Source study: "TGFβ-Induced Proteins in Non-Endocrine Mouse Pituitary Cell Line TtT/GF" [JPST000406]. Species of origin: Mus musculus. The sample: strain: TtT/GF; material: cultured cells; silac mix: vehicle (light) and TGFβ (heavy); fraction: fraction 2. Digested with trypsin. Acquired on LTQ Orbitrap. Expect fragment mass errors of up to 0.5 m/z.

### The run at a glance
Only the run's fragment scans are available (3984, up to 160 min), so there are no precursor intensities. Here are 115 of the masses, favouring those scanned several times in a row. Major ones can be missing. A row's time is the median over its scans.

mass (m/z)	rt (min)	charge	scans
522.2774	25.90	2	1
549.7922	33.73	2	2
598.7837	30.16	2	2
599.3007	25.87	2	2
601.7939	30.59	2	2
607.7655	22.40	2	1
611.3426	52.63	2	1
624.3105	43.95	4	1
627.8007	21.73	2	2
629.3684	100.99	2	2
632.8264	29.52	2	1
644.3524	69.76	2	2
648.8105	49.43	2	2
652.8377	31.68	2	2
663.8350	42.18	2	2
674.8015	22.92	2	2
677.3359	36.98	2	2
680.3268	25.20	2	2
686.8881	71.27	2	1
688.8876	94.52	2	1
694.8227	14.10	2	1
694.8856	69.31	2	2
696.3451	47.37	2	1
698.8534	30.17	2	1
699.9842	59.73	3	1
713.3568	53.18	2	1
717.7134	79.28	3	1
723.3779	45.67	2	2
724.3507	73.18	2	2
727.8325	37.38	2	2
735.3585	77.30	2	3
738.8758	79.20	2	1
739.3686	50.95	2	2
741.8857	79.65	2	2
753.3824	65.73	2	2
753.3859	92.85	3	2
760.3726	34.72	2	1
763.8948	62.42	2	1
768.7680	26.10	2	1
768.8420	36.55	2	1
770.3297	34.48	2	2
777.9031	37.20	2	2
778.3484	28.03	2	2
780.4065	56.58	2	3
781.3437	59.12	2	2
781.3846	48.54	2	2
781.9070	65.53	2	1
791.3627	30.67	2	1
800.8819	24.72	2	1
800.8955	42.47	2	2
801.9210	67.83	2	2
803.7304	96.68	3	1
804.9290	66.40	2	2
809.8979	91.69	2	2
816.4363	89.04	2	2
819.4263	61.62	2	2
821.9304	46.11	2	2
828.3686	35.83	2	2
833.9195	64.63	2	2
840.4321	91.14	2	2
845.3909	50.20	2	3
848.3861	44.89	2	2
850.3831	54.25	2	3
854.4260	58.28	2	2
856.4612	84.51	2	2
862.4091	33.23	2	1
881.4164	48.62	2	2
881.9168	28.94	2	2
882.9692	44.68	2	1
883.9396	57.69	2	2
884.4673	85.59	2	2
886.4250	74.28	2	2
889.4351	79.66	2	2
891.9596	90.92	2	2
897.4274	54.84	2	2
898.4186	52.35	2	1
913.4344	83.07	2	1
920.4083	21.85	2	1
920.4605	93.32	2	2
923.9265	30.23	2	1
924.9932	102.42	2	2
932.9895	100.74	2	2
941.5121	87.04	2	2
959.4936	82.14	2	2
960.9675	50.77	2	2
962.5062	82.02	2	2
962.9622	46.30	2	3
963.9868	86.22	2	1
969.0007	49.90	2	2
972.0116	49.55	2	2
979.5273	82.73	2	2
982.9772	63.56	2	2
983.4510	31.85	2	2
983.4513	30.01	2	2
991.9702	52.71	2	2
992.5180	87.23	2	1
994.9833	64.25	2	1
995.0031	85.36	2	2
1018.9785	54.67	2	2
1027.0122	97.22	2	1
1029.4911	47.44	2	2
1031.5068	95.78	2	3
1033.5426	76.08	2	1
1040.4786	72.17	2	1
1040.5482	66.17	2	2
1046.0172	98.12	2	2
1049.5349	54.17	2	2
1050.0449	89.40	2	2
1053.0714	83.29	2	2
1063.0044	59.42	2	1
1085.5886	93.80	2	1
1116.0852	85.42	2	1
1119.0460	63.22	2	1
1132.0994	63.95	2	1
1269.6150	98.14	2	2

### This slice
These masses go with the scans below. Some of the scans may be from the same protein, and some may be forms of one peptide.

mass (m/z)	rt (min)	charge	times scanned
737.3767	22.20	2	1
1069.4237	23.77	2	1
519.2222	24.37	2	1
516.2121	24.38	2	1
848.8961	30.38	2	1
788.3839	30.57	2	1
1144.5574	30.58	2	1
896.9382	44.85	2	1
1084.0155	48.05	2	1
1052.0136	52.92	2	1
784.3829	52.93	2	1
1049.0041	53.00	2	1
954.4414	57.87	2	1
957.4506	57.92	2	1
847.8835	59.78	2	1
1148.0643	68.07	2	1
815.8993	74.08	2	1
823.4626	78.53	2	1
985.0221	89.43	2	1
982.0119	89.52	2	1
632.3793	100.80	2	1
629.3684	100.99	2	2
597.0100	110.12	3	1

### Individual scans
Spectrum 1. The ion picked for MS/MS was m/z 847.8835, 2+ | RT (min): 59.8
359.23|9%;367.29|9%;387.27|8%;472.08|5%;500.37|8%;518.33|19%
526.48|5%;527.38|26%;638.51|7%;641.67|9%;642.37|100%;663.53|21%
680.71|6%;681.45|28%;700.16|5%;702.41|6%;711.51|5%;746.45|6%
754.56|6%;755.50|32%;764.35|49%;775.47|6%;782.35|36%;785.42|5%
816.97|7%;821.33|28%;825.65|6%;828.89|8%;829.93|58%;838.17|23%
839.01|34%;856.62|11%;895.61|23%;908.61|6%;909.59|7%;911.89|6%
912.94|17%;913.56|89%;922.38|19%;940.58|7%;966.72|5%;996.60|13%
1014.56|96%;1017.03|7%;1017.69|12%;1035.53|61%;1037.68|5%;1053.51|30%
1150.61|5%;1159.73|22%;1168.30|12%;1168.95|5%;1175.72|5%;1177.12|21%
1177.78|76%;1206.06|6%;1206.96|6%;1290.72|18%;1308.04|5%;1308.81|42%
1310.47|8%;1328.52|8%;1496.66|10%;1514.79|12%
Labelled peaks: 367.29 = y2 +WR(+6.02), 527.38 = y3 +C(+57.02), 642.37 = y4 +D, 755.50 = y5 +L, 856.62 = y6 +T, 913.56 = y7 +G, 1014.56 = y8 +T, 1177.78 = y9 +Y, 1308.81 = y10 +M, 711.51 = y11²⁺ +I, 387.27 = b4, 518.33 = b5 +M, 681.45 = b6 +Y, 782.35 = b7 +T, 940.58 = b9 +GT, 1053.51 = b10 +L, 1328.52 = b12 +DC(+57.02), 1514.79 = b13 +W, 895.61 = y7-H2O, 996.60 = y8-H2O, 1159.73 = y9-H2O, 1290.72 = y10-H2O, 702.41 = y11-H2O²⁺, 500.37 = b5-H2O, 663.53 = b6-H2O, 764.35 = b7-H2O, 821.33 = b8-H2O, 922.38 = b9-H2O, 1035.53 = b10-H2O, 1150.61 = b11-H2O, 1310.47 = b12-H2O, 1496.66 = b13-H2O, 359.23 = a4, 754.56 = a7, 839.01 = p-H2O²⁺
Potential peptides:
1) GTDIMYTGTLDC(+57.02)WR(+6.02) - 99%
Source protein: ADP/ATP translocase 2 (Slc25a5, P51881)

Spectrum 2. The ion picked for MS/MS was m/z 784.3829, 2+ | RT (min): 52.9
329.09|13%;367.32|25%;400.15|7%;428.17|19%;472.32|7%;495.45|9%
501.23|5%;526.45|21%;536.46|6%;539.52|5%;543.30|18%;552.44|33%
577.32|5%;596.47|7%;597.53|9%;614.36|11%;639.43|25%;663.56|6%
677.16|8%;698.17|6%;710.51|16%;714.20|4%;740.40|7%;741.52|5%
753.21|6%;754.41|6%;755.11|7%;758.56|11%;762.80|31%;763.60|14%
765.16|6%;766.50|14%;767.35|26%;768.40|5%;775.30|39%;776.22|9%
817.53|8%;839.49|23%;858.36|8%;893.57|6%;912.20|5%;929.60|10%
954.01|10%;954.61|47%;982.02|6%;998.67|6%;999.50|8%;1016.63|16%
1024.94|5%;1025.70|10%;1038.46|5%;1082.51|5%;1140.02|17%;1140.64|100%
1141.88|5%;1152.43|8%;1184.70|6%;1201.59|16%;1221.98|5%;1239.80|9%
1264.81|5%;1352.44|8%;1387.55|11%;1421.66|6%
Labelled peaks: 367.32 = y2 +WR(+6.02), 495.45 = y3 +Q, 552.44 = y4 +G, 639.43 = y5 +S, 710.51 = y6 +A, 839.49 = y7 +E, 954.61 = y8 +D, 1140.64 = y9 +W, 1239.80 = y10 +V, 677.16 = y11²⁺ +L, 329.09 = b3 +TNL, 428.17 = b4 +V, 614.36 = b5 +W, 858.36 = b7 +DE, 929.60 = b8 +A, 1016.63 = b9 +S, 1201.59 = b11 +GQ, 1387.55 = b12 +W, 596.47 = b5-H2O, 597.53 = b5-NH3, 998.67 = b9-H2O, 999.50 = b9-NH3, 1184.70 = b11-NH3, 775.30 = p-H2O²⁺
Potential peptides:
1) TNLVWDEASGQWR(+6.02) - 99%
Source protein: Ribosome biogenesis regulatory protein homolog (Rrs1, Q9CYH6)

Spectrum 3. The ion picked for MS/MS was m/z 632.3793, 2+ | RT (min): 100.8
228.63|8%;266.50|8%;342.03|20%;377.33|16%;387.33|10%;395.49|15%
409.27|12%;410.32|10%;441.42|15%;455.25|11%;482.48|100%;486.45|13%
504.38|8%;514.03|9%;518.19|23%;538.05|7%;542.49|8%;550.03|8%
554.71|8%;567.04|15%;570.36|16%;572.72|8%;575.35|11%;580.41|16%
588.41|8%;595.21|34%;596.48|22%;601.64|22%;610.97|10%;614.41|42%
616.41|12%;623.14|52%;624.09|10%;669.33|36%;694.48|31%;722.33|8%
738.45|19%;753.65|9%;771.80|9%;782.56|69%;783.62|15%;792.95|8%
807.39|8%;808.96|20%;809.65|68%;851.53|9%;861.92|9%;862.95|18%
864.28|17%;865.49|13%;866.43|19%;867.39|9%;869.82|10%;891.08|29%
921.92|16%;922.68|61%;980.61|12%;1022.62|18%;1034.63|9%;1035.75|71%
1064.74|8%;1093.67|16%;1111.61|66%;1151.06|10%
Labelled peaks: 266.50 = y2 +IK(+6.02), 395.49 = y3 +E, 482.48 = y4 +S, 595.21 = y5 +L, 694.48 = y6 +V, 809.65 = y7 +D, 922.68 = y8 +L, 1035.75 = y9 +I, 342.03 = b3 +LDI, 455.25 = b4 +L, 570.36 = b5 +D, 669.33 = b6 +V, 782.56 = b7 +L, 1111.61 = b10 +SEI, 377.33 = y3-H2O, 851.53 = b8-H2O, 980.61 = b9-H2O, 1093.67 = b10-H2O, 542.49 = a5, 623.14 = p-H2O²⁺, 783.62 = b7 M+1
Potential peptides:
1) LDILDVLSEIK(+6.02) - 99%
Source protein: Adenylosuccinate synthetase isozyme 1 (Adss1, P28650)

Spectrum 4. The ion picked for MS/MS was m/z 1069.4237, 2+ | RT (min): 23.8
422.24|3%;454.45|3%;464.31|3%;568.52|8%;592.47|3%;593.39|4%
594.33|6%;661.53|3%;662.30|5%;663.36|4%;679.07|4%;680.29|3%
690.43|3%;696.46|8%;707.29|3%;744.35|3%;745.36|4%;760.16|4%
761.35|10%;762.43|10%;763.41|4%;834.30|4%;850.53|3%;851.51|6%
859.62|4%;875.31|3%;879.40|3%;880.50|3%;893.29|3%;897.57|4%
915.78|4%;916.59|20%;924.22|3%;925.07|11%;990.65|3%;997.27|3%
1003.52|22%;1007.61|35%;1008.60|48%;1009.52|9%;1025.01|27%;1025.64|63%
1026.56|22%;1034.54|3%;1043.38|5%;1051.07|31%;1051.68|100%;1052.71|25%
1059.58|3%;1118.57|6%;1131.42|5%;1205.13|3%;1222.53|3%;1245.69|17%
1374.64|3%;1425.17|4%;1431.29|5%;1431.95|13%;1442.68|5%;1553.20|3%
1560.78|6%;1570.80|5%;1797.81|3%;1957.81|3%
Labelled peaks: 454.45 = y3 +LC(+57.02)R(+6.02), 568.52 = y4 +N, 696.46 = y5 +Q, 859.62 = y6 +Y, 916.59 = y7 +G, 1003.52 = y8 +S, 1245.69 = y10 +NQ, 1374.64 = y11 +E, 1431.95 = y12 +G, 1560.78 = y13 +E, 925.07 = y15²⁺ +C(+57.02)Q, 707.29 = b5, 893.29 = b7 +GE, 1007.61 = b8 +N, 1222.53 = b10 +QS, 1442.68 = b12 +GY, 1570.80 = b13 +Q, 1797.81 = b15 +NL, 1957.81 = b16 +C(+57.02), 690.43 = b5-NH3, 875.31 = b7-H2O, 1118.57 = b9-NH3, 422.24 = a3
Potential peptides:
1) C(+57.02)EC(+57.02)QEGENQSGYQNLC(+57.02)R(+6.02) - 99%
Source protein: Integrin beta-5 (Itgb5, O70309)

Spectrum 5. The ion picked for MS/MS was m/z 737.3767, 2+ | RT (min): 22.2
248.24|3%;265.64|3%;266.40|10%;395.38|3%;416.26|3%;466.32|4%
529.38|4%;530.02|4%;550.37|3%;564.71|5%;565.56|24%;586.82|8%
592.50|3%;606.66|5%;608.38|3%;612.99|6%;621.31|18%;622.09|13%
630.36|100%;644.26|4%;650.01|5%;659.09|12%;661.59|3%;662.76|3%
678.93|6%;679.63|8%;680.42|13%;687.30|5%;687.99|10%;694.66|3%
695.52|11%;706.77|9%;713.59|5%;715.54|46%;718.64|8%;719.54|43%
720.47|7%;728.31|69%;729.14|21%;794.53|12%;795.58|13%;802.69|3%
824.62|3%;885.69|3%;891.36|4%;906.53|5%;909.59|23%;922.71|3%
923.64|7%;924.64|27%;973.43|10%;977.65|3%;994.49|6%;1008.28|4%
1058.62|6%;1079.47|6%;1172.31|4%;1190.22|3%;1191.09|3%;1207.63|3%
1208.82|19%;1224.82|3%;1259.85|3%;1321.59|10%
Labelled peaks: 266.40 = y2 +LK(+6.02), 395.38 = y3 +E, 466.32 = y4 +A, 565.56 = y5 +V, 680.42 = y6 +D, 795.58 = y7 +D, 924.64 = y8 +E, 530.02 = y9²⁺ +K(+6.02), 1259.85 = y11 +SN, 630.36 = y11²⁺, 687.99 = y12²⁺ +D, 416.26 = b4, 550.37 = b5 +K(+6.02), 794.53 = b7 +ED, 909.59 = b8 +D, 1208.82 = b11 +VAE, 906.53 = y8-H2O, 728.31 = p-H2O²⁺
Potential peptides:
1) VDSNK(+6.02)EDDVAELK(+6.02) - 99%
Source protein: Rap1 GTPase-GDP dissociation stimulator 1 (Rap1gds1, E9Q912)

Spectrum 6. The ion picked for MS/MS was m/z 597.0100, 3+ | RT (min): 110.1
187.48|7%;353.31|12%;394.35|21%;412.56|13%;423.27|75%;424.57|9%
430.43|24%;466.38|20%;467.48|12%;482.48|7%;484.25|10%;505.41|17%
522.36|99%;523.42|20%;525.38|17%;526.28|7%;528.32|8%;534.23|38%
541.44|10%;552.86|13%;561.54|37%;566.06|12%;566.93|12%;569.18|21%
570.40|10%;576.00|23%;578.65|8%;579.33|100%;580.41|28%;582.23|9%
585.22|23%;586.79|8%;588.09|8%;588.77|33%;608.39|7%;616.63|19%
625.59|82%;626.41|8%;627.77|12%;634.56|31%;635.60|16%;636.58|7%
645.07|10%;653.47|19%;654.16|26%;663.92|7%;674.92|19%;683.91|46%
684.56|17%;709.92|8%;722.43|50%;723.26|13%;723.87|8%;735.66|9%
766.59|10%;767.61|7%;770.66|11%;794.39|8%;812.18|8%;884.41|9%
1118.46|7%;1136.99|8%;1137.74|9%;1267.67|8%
Labelled peaks: 423.27 = y3 +NQR(+6.02), 522.36 = y4 +V, 722.43 = y6 +SL, 653.47 = y11²⁺, 709.92 = y12²⁺ +L, 766.59 = y13²⁺ +L, 484.25 = b4, 534.23 = b9²⁺, 1267.67 = b11 +SL, 634.56 = b11²⁺, 683.91 = b12²⁺ +V, 588.09 = y10-H2O²⁺, 466.38 = b4-H2O, 579.33 = b5-H2O, 525.38 = b9-H2O²⁺, 625.59 = b11-H2O²⁺, 674.92 = b12-H2O²⁺, 523.42 = y4 M+1, 580.41 = b5-H2O M+1, 723.26 = y6 M+1
Potential peptides:
1) EQLLLEELVSLVNQR(+6.02) - 99%
Source protein: EH domain-binding protein 1-like protein 1 (Ehbp1l1, Q99MS7)

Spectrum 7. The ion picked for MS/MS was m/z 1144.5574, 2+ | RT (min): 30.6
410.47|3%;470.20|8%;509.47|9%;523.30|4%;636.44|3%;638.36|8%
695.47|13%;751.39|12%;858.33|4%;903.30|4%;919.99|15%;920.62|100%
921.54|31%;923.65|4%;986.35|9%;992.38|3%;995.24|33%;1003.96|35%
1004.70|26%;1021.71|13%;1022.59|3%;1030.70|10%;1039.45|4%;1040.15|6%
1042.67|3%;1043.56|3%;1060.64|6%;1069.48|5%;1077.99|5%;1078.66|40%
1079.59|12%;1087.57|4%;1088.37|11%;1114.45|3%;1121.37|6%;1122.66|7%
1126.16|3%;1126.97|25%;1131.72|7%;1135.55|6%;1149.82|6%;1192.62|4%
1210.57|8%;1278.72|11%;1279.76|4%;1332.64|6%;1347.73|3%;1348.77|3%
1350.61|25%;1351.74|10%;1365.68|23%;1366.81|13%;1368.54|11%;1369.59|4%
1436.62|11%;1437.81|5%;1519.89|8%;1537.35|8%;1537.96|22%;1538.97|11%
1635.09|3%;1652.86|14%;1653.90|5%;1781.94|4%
Labelled peaks: 410.47 = y3 +QTR(+6.02), 509.47 = y4 +V, 638.36 = y5 +E, 695.47 = y6 +G, 920.62 = y8 +PQ, 1021.71 = y9 +T, 1078.66 = y10 +G, 1149.82 = y11 +A, 1278.72 = y12 +E, 1365.68 = y13 +S, 1436.62 = y14 +A, 1537.96 = y15 +T, 1652.86 = y16 +D, 1781.94 = y17 +E, 1003.96 = y19²⁺ +PQ, 1088.37 = y21²⁺ +PA, 636.44 = b6, 751.39 = b7 +D, 923.65 = b9 +TA, 1210.57 = b12 +SEA, 1368.54 = b14 +GT, 1060.64 = y10-H2O, 1131.72 = y11-H2O, 1347.73 = y13-H2O, 1519.89 = y15-H2O, 995.24 = y19-H2O²⁺, 1030.70 = y20-H2O²⁺, 992.38 = b10-H2O, 1122.66 = b11-NH3, 1192.62 = b12-H2O, 1350.61 = b14-H2O, 1135.55 = p-H2O²⁺, 921.54 = y8 M+1, 1022.59 = y9 M+1, 1079.59 = y10 M+1, 1279.76 = y12 M+1, 1366.81 = y13 M+1, 1369.59 = b14 M+1, 1538.97 = y15 M+1, 1653.90 = y16 M+1
Potential peptides:
1) LPAPQEDTASEAGTPQGEVQTR(+6.02) - 99%
Source protein: RNA-binding protein Raly (Raly, Q64012)

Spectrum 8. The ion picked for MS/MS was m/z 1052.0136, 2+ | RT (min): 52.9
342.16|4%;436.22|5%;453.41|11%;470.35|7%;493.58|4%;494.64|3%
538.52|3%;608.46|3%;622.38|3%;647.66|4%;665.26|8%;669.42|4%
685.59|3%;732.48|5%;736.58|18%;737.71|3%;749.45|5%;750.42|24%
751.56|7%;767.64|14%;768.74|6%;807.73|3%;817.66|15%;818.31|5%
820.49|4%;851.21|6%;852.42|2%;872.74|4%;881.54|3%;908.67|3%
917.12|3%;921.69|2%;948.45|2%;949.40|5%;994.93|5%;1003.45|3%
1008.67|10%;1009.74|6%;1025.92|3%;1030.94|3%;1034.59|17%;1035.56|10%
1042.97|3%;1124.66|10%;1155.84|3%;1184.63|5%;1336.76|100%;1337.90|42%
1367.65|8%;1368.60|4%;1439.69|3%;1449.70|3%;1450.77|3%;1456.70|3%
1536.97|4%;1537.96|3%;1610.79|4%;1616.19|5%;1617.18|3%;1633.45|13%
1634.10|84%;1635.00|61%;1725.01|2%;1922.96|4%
Labelled peaks: 493.58 = y4, 608.46 = y5 +D, 736.58 = y7 +AG, 1124.66 = y10 +C(+57.02)LD, 1336.76 = y12 +PD, 1449.70 = y13 +L, 1536.97 = y14 +S, 1634.10 = y15 +P, 817.66 = y15²⁺, 881.54 = y16²⁺ +Q, 917.12 = y17²⁺ +A, 342.16 = b4, 470.35 = b5 +Q, 767.64 = b8 +PSL, 1367.65 = b13, 1610.79 = b16 +AGD, 1922.96 = b19 +LAQ, 453.41 = b5-NH3, 749.45 = b8-H2O, 750.42 = b8-NH3, 737.71 = y7 M+1, 751.56 = b8-NH3 M+1, 768.74 = b8 M+1, 1337.90 = y12 M+1, 1368.60 = b13 M+1, 1537.96 = y14 M+1, 1635.00 = y15 M+1
Potential peptides:
1) VGNAQPSLPDC(+57.02)LDAGDLAQR(+6.02) - 99%
Source protein: EH domain-binding protein 1-like protein 1 (Ehbp1l1, Q99MS7)

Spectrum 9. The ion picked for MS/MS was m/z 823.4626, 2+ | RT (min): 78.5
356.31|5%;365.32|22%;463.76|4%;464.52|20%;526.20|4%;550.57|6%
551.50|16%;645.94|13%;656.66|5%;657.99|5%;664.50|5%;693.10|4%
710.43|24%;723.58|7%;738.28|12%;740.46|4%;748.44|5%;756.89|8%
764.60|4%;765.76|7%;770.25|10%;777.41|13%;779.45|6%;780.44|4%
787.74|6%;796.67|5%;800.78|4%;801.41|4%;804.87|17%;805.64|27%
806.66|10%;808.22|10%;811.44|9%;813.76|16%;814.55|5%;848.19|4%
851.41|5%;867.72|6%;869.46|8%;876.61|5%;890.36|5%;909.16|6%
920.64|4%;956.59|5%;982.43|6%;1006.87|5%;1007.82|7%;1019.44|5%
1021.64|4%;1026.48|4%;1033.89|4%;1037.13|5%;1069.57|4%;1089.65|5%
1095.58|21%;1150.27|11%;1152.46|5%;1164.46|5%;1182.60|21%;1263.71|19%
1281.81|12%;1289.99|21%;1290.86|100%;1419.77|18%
Labelled peaks: 365.32 = y3 +PDK(+6.02), 464.52 = y4 +V, 551.50 = y5 +S, 664.50 = y6 +L, 777.41 = y7 +L, 876.61 = y8 +V, 1290.86 = y12, 645.94 = y12²⁺, 1419.77 = y13 +E, 710.43 = y13²⁺, 356.31 = b3 +LLE, 770.25 = b7, 869.46 = b8 +V, 982.43 = b9 +L, 1095.58 = b10 +L, 1182.60 = b11 +S, 1281.81 = b12 +V, 851.41 = b8-H2O, 1263.71 = b12-H2O
Potential peptides:
1) LLEPADMVLLSVPDK(+6.02) - 99%
Source protein: EH domain-binding protein 1-like protein 1 (Ehbp1l1, Q99MS7)

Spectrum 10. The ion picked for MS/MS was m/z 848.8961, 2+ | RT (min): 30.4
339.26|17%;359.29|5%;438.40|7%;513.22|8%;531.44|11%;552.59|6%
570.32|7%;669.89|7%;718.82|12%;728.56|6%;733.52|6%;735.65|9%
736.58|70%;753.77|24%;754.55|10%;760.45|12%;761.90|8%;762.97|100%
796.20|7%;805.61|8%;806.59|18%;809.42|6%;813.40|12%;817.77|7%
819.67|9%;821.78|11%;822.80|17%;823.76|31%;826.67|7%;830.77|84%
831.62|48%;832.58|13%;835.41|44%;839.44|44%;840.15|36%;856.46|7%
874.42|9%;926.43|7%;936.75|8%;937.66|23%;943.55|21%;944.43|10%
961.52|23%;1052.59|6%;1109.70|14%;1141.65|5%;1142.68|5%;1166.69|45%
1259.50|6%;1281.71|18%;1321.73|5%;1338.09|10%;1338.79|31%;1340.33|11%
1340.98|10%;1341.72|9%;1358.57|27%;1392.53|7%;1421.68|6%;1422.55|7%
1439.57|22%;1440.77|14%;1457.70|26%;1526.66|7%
Labelled peaks: 339.26 = y3 +VSK(+6.02), 438.40 = y4 +V, 552.59 = y5 +N, 736.58 = y7 +PS, 823.76 = y8 +S, 937.66 = y9 +N, 1052.59 = y10 +D, 1109.70 = y11 +G, 1166.69 = y12 +G, 1281.71 = y13 +D, 1338.79 = y14 +G, 669.89 = y14²⁺, 762.97 = y15²⁺ +W, 359.29 = b3 +ATW, 531.44 = b5 +GD, 760.45 = b8 +GGD, 874.42 = b9 +N, 961.52 = b10 +S, 1259.50 = b13 +PSN, 1358.57 = b14 +V, 1457.70 = b15 +V, 805.61 = y8-H2O, 806.59 = y8-NH3, 1321.73 = y14-NH3, 513.22 = b5-H2O, 570.32 = b6-H2O, 856.46 = b9-H2O, 943.55 = b10-H2O, 1341.72 = b14-NH3, 1526.66 = b16-H2O, 839.44 = p-H2O²⁺
Potential peptides:
1) ATWGDGGDNSPSNVVSK(+6.02) - 99%
Source protein: Synaptosomal-associated protein 23 (Snap23, O09044)

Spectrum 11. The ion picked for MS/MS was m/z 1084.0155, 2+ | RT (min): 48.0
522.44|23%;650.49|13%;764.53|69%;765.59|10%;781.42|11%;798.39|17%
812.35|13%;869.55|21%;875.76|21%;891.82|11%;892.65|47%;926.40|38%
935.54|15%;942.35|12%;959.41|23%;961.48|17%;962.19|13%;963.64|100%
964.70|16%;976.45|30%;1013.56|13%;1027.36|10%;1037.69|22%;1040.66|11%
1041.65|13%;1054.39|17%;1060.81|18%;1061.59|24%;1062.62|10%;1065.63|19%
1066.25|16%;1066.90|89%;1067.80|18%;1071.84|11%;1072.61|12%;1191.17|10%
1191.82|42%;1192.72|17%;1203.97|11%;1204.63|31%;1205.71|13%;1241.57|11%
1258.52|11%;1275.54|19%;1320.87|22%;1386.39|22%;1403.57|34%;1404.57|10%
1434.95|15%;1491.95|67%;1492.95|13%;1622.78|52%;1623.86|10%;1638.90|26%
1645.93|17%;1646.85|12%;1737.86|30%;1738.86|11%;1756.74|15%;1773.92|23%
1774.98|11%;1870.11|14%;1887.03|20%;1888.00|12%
Labelled peaks: 522.44 = y4, 650.49 = y5 +Q, 764.53 = y6 +N, 892.65 = y7 +Q, 963.64 = y8 +A, 1191.82 = y10 +ID, 1320.87 = y11 +E, 1434.95 = y12 +N, 1491.95 = y13 +G, 1622.78 = y14 +M, 812.35 = y14²⁺, 1737.86 = y15 +D, 869.55 = y15²⁺, 926.40 = y16²⁺ +L, 961.48 = y17²⁺ +A, 1027.36 = y18²⁺ +M, 976.45 = b9, 1204.63 = b11 +ID, 1275.54 = b12 +A, 1403.57 = b13 +Q, 1645.93 = b15 +NQ, 1773.92 = b16 +Q, 1887.03 = b17 +I, 959.41 = b9-NH3, 1072.61 = b10-NH3, 1258.52 = b12-NH3, 1756.74 = b16-NH3, 1061.59 = y9-NH3 or a10, 765.59 = y6 M+1, 964.70 = y8 M+1, 1192.72 = y10 M+1, 1205.71 = b11 M+1, 1404.57 = b13 M+1, 1492.95 = y13 M+1, 1623.86 = y14 M+1, 1646.85 = b15 M+1, 1738.86 = y15 M+1, 1774.98 = b16 M+1, 1888.00 = b17 M+1
Potential peptides:
1) NMALDMGNEIDAQNQQIQK(+6.02) - 99%
Source protein: Synaptosomal-associated protein 23 (Snap23, O09044)

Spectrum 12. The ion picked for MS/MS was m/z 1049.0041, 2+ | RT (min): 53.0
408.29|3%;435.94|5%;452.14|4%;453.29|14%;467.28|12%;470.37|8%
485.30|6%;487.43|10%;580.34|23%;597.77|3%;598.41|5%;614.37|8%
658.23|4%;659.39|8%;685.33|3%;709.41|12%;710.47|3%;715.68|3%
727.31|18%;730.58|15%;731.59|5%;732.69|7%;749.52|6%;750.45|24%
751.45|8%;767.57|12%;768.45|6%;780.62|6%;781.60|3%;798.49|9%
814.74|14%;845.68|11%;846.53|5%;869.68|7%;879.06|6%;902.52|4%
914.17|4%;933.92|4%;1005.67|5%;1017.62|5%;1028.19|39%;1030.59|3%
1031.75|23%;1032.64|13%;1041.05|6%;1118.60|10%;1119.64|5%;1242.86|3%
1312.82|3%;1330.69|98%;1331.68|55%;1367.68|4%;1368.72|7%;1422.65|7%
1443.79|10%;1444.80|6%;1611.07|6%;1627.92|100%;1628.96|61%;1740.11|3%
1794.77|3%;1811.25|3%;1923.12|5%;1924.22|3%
Relative to scan 8, this peptide measures about 6.02 Da lighter. Shared peaks include that scan's b8 and b13. Moved by the same mass: that scan's y4 to 487.43, y7 to 730.58, y10 to 1118.60, y12 to 1330.69, y13 to 1443.79.
Labelled peaks: 487.43 = y4, 659.39 = y6 +GD, 730.58 = y7 +A, 845.68 = y8 +D, 1118.60 = y10 +C(+57.02)L, 1330.69 = y12 +PD, 1443.79 = y13 +L, 1627.92 = y15 +PS, 814.74 = y15²⁺, 914.17 = y17²⁺ +AQ, 767.57 = b8, 1367.68 = b13, 1312.82 = y12-H2O, 453.29 = b5-NH3, 749.52 = b8-H2O, 750.45 = b8-NH3, 731.59 = y7 M+1, 751.45 = b8-NH3 M+1, 768.45 = b8 M+1, 1119.64 = y10 M+1, 1331.68 = y12 M+1, 1444.80 = y13 M+1, 1628.96 = y15 M+1
Potential peptides:
1) VGNAQPSLPDC(+57.02)LDAGDLAQR - 99%
Source protein: EH domain-binding protein 1-like protein 1 (Ehbp1l1, Q99MS7)

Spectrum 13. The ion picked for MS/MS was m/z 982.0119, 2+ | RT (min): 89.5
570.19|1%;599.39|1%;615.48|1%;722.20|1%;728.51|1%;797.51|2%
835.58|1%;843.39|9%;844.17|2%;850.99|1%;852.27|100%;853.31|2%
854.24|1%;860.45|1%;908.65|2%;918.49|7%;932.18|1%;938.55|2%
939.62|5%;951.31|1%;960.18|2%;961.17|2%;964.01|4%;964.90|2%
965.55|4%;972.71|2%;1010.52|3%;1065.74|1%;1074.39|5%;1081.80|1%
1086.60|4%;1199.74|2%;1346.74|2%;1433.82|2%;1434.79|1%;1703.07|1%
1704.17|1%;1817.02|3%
Labelled peaks: 615.48 = y5, 728.51 = y6 +L, 972.71 = y8 +ED, 1086.60 = y9 +N, 1199.74 = y10 +L, 852.27 = y15²⁺, 908.65 = y16²⁺ +L, 1817.02 = b16, 599.39 = b6-H2O, 843.39 = y7 or y15-H2O²⁺
Potential peptides:
1) FLPGDSFLNEDLNQLIK - 99%
Source protein: Nucleolar complex protein 3 homolog (Noc3l, Q8VI84)

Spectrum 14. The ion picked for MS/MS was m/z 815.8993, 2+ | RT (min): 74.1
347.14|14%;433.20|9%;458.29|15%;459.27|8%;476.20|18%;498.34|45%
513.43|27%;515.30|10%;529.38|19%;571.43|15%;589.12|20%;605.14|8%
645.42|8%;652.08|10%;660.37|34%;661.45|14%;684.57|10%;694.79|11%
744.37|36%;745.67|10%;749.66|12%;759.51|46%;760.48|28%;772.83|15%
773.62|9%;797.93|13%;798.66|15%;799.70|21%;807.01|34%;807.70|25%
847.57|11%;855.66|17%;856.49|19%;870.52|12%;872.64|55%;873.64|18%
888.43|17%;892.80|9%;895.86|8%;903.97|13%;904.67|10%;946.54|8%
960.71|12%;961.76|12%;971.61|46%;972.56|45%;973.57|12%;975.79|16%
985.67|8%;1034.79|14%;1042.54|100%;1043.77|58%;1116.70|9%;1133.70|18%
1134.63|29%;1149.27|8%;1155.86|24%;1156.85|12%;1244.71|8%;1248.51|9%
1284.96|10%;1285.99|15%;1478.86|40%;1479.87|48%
Labelled peaks: 498.34 = y4, 744.37 = y6 +FV, 872.64 = y7 +Q, 971.61 = y8 +V, 1042.54 = y9 +A, 1155.86 = y10 +I, 1284.96 = y11 +E, 347.14 = b3 +C(+57.02)GE, 476.20 = b4 +E, 589.12 = b5 +I, 660.37 = b6 +A, 759.51 = b7 +V, 1133.70 = b10 +QFV, 1248.51 = b11 +D, 1478.86 = b13 +MV, 458.29 = b4-H2O, 571.43 = b5-H2O, 870.52 = b8-NH3, 1116.70 = b10-NH3, 807.01 = p-H2O²⁺, 661.45 = b6 M+1, 760.48 = b7 M+1, 873.64 = y7 M+1, 1156.85 = y10 M+1
Potential peptides:
1) C(+57.02)GEEIAVQFVDMVK(+6.02) - 99%
Source protein: D-3-phosphoglycerate dehydrogenase (Phgdh, Q61753)

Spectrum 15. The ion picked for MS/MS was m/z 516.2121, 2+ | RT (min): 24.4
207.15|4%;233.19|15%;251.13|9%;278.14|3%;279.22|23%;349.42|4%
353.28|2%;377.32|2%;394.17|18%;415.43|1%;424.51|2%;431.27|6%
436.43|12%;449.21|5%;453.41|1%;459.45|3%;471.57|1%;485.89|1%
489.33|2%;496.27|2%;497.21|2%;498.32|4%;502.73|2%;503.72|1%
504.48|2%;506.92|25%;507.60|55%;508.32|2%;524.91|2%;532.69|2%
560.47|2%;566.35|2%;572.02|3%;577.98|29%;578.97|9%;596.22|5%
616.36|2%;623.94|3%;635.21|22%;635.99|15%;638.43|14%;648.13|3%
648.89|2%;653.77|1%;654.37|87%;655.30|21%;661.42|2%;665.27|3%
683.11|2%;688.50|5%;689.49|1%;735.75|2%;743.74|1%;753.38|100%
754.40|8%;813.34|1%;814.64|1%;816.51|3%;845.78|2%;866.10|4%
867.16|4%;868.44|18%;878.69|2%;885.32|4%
Labelled peaks: 278.14 = y2 +MK, 349.42 = y3 +A, 436.43 = y4 +S, 638.43 = y6 +MA, 753.38 = y7 +D, 868.44 = y8 +D, 279.22 = b2 +YD, 394.17 = b3 +D, 596.22 = b5 +MA, 885.32 = b8 +SAM, 489.33 = y5-H2O, 665.27 = b6-H2O, 251.13 = a2, 507.60 = p-H2O²⁺
Potential peptides:
1) YDDMASAMK - 99%
Source protein: 14-3-3 protein eta (Ywhah, P68510)

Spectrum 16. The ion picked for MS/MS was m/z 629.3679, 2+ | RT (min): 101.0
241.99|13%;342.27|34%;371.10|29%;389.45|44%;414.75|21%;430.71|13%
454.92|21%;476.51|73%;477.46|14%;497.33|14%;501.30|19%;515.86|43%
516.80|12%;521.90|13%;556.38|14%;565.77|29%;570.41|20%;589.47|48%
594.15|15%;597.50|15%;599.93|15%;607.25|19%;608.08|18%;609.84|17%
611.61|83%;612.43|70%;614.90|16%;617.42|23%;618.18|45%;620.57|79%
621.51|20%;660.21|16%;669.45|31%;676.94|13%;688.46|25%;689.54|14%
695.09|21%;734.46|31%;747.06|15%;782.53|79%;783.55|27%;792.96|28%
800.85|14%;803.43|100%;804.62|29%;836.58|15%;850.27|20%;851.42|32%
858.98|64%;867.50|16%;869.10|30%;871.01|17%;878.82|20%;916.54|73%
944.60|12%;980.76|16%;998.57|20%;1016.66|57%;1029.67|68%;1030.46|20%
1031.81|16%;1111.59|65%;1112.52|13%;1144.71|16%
Against scan 3, the neutral mass is about 6.02 Da lighter. Shared peaks include that scan's b3, b5, b6, b7 and b10. Moved by the same mass: that scan's y3 to 389.45, y4 to 476.51, y5 to 589.47, y6 to 688.46, y7 to 803.43.
Labelled peaks: 389.45 = y3 +EIK, 476.51 = y4 +S, 589.47 = y5 +L, 688.46 = y6 +V, 803.43 = y7 +D, 916.54 = y8 +L, 1029.67 = y9 +I, 1144.71 = y10 +D, 342.27 = b3 +LDI, 570.41 = b5 +LD, 669.45 = b6 +V, 782.53 = b7 +L, 998.57 = b9 +SE, 1111.59 = b10 +I, 620.57 = p-H2O²⁺, 477.46 = y4 M+1, 689.54 = y6 M+1, 783.55 = b7 M+1, 804.62 = y7 M+1, 1112.52 = b10 M+1
Potential peptides:
1) LDILDVLSEIK - 99%
Source protein: Adenylosuccinate synthetase isozyme 1 (Adss1, P28650)

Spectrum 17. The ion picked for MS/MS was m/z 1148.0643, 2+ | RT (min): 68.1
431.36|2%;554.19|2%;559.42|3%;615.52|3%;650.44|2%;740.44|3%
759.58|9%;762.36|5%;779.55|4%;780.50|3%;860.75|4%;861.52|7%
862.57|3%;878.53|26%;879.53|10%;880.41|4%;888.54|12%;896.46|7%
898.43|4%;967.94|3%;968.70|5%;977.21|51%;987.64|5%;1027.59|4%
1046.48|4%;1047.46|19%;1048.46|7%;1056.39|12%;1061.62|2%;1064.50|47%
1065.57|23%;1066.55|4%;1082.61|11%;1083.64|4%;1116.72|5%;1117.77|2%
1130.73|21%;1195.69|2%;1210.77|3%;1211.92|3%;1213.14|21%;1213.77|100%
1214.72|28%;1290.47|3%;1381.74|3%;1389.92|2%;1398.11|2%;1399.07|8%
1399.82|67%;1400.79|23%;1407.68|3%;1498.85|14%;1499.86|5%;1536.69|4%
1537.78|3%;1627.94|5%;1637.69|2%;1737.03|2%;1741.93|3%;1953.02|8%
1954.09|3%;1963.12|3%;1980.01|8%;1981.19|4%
Labelled peaks: 431.36 = y3 +DYK(+6.02), 559.42 = y4 +Q, 759.58 = y6 +SL, 888.54 = y7 +E, 987.64 = y8 +V, 1116.72 = y9 +E, 1213.77 = y10 +P, 1399.82 = y11 +W, 1498.85 = y12 +V, 1627.94 = y13 +E, 1741.93 = y14 +N, 1953.02 = y16 +PN, 977.21 = y16²⁺, 1027.59 = y17²⁺ +T, 1056.39 = y18²⁺ +G, 554.19 = b6, 896.46 = b9 +NEV, 1082.61 = b10 +W, 1407.68 = b13 +PEV, 1536.69 = b14 +E, 1737.03 = b16 +SL, 1980.01 = b18 +QD, 1195.69 = y10-H2O, 1381.74 = y11-H2O, 650.44 = b7-H2O, 779.55 = b8-H2O, 878.53 = b9-H2O, 1064.50 = b10-H2O, 1389.92 = b13-H2O, 1963.12 = b18-NH3, 1083.64 = b10 M+1, 1117.77 = y9 M+1, 1214.72 = y10 M+1, 1400.79 = y11 M+1, 1499.86 = y12 M+1, 1537.78 = b14 M+1, 1954.09 = y16 M+1, 1981.19 = b18 M+1
Potential peptides:
1) ALGTPNNEVWPEVESLQDYK(+6.02) - 99%
Source protein: Cyclin-dependent kinase 1 (Cdk1, P11440)

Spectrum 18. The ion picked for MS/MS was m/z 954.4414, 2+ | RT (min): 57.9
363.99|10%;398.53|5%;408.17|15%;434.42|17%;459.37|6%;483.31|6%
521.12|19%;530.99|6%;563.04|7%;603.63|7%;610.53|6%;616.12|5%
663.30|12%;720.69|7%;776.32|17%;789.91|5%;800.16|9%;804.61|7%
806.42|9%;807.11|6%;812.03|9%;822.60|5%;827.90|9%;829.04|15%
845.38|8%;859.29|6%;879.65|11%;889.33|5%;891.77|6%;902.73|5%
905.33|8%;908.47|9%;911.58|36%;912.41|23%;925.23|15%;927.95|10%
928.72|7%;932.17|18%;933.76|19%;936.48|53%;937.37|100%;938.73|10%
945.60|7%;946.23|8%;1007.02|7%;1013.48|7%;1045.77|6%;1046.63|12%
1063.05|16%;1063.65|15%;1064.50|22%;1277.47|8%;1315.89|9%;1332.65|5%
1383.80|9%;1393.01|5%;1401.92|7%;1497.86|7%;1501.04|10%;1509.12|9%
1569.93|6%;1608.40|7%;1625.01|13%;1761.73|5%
Labelled peaks: 663.30 = y5, 776.32 = y6 +I, 905.33 = y7 +E, 1063.65 = y9 +GT, 1277.47 = y11 +TL, 804.61 = y14²⁺ +TDN, 845.38 = b7, 1332.65 = b12, 1761.73 = b15 +WEN, 945.60 = p-H2O²⁺, 946.23 = p-NH3²⁺
Potential peptides:
1) WNTDNTLGTEISWENK - 90%
Source protein: Non-selective voltage-gated ion channel VDAC3 (Vdac3, Q60931)

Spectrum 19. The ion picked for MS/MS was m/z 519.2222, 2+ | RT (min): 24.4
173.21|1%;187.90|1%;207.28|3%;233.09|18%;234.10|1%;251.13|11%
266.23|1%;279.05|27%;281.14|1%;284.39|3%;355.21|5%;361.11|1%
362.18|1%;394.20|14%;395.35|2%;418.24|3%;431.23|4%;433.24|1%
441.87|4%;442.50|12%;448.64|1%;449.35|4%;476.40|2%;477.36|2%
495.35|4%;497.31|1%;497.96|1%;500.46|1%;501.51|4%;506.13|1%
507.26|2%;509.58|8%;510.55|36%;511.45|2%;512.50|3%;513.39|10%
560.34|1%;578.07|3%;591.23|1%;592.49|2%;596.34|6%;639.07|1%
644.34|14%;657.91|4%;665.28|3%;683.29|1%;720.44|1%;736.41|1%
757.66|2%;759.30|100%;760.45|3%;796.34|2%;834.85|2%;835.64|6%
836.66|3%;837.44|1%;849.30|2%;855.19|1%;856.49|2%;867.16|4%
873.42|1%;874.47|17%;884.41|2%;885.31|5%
Against scan 15, this peptide measures about 6.02 Da heavier. Shared peaks include that scan's b2, b3, b5 and b8. Shifted by that mass: that scan's y2 to 284.39, y3 to 355.21, y4 to 442.50, y6 to 644.34, y7 to 759.30.
Labelled peaks: 284.39 = y2 +MK(+6.02), 355.21 = y3 +A, 442.50 = y4 +S, 513.39 = y5 +A, 644.34 = y6 +M, 759.30 = y7 +D, 874.47 = y8 +D, 279.05 = b2 +YD, 394.20 = b3 +D, 596.34 = b5 +MA, 885.31 = b8 +SAM, 495.35 = y5-H2O, 856.49 = y8-H2O, 578.07 = b5-H2O, 665.28 = b6-H2O, 251.13 = a2, 510.55 = p-H2O²⁺, 395.35 = b3 M+1, 760.45 = y7 M+1
Potential peptides:
1) YDDMASAMK(+6.02) - 99%
Source protein: 14-3-3 protein eta (Ywhah, P68510)

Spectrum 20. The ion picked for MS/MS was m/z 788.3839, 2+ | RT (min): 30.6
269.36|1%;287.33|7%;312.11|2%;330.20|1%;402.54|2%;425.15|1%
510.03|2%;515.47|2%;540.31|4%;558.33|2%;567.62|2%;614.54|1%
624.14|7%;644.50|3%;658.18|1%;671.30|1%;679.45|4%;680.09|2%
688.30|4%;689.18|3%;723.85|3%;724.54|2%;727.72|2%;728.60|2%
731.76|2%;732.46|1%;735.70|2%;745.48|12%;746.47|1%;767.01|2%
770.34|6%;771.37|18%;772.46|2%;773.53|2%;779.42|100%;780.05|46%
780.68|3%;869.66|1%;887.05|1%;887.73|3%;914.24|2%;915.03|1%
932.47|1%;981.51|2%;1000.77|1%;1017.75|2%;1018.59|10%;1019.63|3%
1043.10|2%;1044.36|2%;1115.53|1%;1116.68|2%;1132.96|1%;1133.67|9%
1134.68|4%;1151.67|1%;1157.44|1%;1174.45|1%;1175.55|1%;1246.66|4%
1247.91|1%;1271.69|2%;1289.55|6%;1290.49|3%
Labelled peaks: 287.33 = y2 +K(+6.02)K(+6.02), 644.50 = y5 +ELD, 1018.59 = y8 +MNE, 510.03 = y8²⁺, 1133.67 = y9 +D, 1246.66 = y10 +L, 624.14 = y10²⁺, 723.85 = y12²⁺ +AE, 1289.55 = b11, 679.45 = y11-H2O²⁺, 540.31 = b5-H2O, 779.42 = p-H2O²⁺, 1019.63 = y8 M+1, 1134.68 = y9 M+1, 1290.49 = b11 M+1
Potential peptides:
1) EAELDMNEELDK(+6.02)K(+6.02) - 99%
Source protein: Platelet-activating factor acetylhydrolase IB subunit beta (Pafah1b1, P63005)

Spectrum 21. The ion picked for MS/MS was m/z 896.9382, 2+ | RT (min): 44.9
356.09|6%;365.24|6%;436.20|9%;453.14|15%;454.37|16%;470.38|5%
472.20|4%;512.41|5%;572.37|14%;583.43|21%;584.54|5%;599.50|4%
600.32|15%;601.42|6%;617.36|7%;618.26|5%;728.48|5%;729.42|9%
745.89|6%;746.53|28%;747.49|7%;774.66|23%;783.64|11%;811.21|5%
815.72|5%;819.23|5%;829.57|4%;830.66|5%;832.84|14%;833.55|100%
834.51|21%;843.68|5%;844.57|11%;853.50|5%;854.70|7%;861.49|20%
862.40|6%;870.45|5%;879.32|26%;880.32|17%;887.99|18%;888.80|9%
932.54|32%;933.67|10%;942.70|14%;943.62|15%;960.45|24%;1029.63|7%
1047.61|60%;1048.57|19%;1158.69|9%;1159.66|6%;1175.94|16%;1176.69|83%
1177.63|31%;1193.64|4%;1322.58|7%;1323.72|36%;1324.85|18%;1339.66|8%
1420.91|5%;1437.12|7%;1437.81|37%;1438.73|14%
Labelled peaks: 454.37 = y4, 583.43 = y5 +E, 833.55 = y7 +SY, 932.54 = y8 +V, 1047.61 = y9 +D, 1176.69 = y10 +E, 1323.72 = y11 +F, 1437.81 = y12 +N, 783.64 = y13²⁺ +Q, 819.23 = y14²⁺ +A, 470.38 = b5, 617.36 = b6 +F, 861.49 = b8 +ED, 960.45 = b9 +V, 1339.66 = b12 +SYE, 1158.69 = y10-H2O, 1420.91 = y12-NH3, 774.66 = y13-H2O²⁺, 599.50 = b6-H2O, 600.32 = b6-NH3, 729.42 = b7-NH3, 943.62 = b9-NH3, 1193.64 = b11-NH3, 1322.58 = b12-NH3, 746.53 = y6 or b7, 887.99 = p-H2O²⁺, 584.54 = y5 M+1, 601.42 = b6-NH3 M+1, 834.51 = y7 M+1, 862.40 = b8 M+1, 933.67 = y8 M+1, 1048.57 = y9 M+1, 1177.63 = y10 M+1, 1324.85 = y11 M+1, 1438.73 = y12 M+1
Potential peptides:
1) VGAQNFEDVSYESTLK(+6.02) - 99%
Source protein: Thimet oligopeptidase (Thop1, Q8C1A5)

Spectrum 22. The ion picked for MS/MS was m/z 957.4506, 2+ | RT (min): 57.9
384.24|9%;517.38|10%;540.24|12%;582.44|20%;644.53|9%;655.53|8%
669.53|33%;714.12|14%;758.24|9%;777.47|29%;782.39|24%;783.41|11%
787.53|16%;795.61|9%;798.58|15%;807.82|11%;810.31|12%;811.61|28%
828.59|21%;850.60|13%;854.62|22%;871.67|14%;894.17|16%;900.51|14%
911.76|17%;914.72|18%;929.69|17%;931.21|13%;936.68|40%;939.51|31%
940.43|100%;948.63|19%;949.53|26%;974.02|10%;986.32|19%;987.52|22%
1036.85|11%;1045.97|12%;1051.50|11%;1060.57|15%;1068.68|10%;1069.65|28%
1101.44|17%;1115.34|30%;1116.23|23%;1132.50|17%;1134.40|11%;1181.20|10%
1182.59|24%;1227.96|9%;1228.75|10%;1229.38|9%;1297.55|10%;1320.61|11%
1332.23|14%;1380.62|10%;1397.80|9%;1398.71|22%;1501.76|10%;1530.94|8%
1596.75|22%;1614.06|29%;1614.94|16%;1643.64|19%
Relative to scan 18, this peptide measures about 6.02 Da heavier. Moved by the same mass, divided by the ion's charge: scan 18's y5 to 669.53, y6 to 782.39, y7 to 911.76, y9 to 1069.65, y14²⁺ to 807.82.
Labelled peaks: 582.44 = y4, 669.53 = y5 +S, 782.39 = y6 +I, 911.76 = y7 +E, 1069.65 = y9 +GT, 1182.59 = y10 +L, 1397.80 = y12 +NT, 1614.06 = y14 +TD, 807.82 = y14²⁺, 517.38 = b4, 1132.50 = b10, 384.24 = b3-H2O, 828.59 = b7-NH3, 1228.75 = b11-NH3, 1501.76 = b13-NH3, 948.63 = p-H2O²⁺, 783.41 = y6 M+1, 1614.94 = y14 M+1
Potential peptides:
1) WNTDNTLGTEISWENK(+6.02) - 99%
Source protein: Non-selective voltage-gated ion channel VDAC3 (Vdac3, Q60931)

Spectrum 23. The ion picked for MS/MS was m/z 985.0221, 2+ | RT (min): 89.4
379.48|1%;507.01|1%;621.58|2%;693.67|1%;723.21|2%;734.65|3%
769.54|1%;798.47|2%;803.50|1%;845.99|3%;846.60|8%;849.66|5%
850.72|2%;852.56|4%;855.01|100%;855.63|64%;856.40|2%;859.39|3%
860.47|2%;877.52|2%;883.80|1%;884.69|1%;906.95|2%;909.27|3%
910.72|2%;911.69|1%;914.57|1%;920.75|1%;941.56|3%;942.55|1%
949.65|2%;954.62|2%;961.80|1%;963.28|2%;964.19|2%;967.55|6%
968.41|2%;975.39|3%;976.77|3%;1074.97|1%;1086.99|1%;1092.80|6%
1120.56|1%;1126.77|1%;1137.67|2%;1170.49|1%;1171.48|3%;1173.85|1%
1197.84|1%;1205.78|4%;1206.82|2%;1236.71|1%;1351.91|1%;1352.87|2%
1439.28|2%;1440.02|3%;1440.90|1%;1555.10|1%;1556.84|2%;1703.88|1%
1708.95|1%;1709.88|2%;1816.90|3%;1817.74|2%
Against scan 13, the neutral mass is about 6.02 Da heavier. The peaks in common include that scan's b16. Shifted by that mass, divided by the ion's charge: scan 13's y5 to 621.58, y6 to 734.65, y9 to 1092.80, y10 to 1205.78, y15²⁺ to 855.01.
Labelled peaks: 379.48 = y3 +LIK(+6.02), 621.58 = y5 +NQ, 734.65 = y6 +L, 849.66 = y7 +D, 1092.80 = y9 +NE, 1205.78 = y10 +L, 1352.87 = y11 +F, 1440.02 = y12 +S, 855.01 = y15²⁺ +PGD, 1816.90 = b16, 845.99 = y15-H2O²⁺, 850.72 = y7 M+1, 1206.82 = y10 M+1, 1440.90 = y12 M+1, 1817.74 = b16 M+1
Potential peptides:
1) FLPGDSFLNEDLNQLIK(+6.02) - 99%
Source protein: Nucleolar complex protein 3 homolog (Noc3l, Q8VI84)

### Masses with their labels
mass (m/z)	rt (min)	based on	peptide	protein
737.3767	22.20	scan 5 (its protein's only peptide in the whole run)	VDSNK(+6.02)EDDVAELK(+6.02)	Rap1gds1 (rests on one peptide)
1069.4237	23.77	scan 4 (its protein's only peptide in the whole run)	C(+57.02)EC(+57.02)QEGENQSGYQNLC(+57.02)R(+6.02)	Itgb5 (rests on one peptide)
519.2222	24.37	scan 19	YDDMASAMK(+6.02)	Ywhah
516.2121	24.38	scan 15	YDDMASAMK	Ywhah
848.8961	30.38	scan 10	ATWGDGGDNSPSNVVSK(+6.02)	Snap23
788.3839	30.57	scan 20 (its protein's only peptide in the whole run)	EAELDMNEELDK(+6.02)K(+6.02)	Pafah1b1 (rests on one peptide)
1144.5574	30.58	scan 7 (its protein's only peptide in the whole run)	LPAPQEDTASEAGTPQGEVQTR(+6.02)	Raly (rests on one peptide)
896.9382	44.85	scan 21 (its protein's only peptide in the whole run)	VGAQNFEDVSYESTLK(+6.02)	Thop1 (rests on one peptide)
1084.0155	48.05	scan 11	NMALDMGNEIDAQNQQIQK(+6.02)	Snap23
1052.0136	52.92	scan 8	VGNAQPSLPDC(+57.02)LDAGDLAQR(+6.02)	Ehbp1l1
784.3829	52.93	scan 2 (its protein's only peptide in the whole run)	TNLVWDEASGQWR(+6.02)	Rrs1 (rests on one peptide)
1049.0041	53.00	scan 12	VGNAQPSLPDC(+57.02)LDAGDLAQR	Ehbp1l1
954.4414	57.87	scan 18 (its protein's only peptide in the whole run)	WNTDNTLGTEISWENK	Vdac3 (rests on one peptide)
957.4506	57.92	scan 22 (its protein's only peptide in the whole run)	WNTDNTLGTEISWENK(+6.02)	Vdac3 (rests on one peptide)
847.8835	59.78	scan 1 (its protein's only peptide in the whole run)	GTDIMYTGTLDC(+57.02)WR(+6.02)	Slc25a5 (rests on one peptide)
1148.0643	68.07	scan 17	ALGTPNNEVWPEVESLQDYK(+6.02)	Cdk1
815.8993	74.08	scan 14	C(+57.02)GEEIAVQFVDMVK(+6.02)	Phgdh
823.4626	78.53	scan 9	LLEPADMVLLSVPDK(+6.02)	Ehbp1l1
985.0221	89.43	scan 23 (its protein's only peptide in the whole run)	FLPGDSFLNEDLNQLIK(+6.02)	Noc3l (rests on one peptide)
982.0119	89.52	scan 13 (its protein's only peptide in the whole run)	FLPGDSFLNEDLNQLIK	Noc3l (rests on one peptide)
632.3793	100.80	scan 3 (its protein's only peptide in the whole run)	LDILDVLSEIK(+6.02)	Adss1 (rests on one peptide)
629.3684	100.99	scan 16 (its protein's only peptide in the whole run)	LDILDVLSEIK	Adss1 (rests on one peptide)
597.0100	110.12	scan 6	EQLLLEELVSLVNQR(+6.02)	Ehbp1l1

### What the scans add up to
- Scans 6, 8, 9 and 12: 3 peptides of EH domain-binding protein 1-like protein 1 (Ehbp1l1, Q99MS7). These scans cover residues 1287-1301, 1336-1355 and 1657-1671 of its 1716 residues.
- Scans 10 and 11: 2 peptides of Synaptosomal-associated protein 23 (Snap23, O09044). These scans cover residues 101-117 and 167-185 of its 210 residues.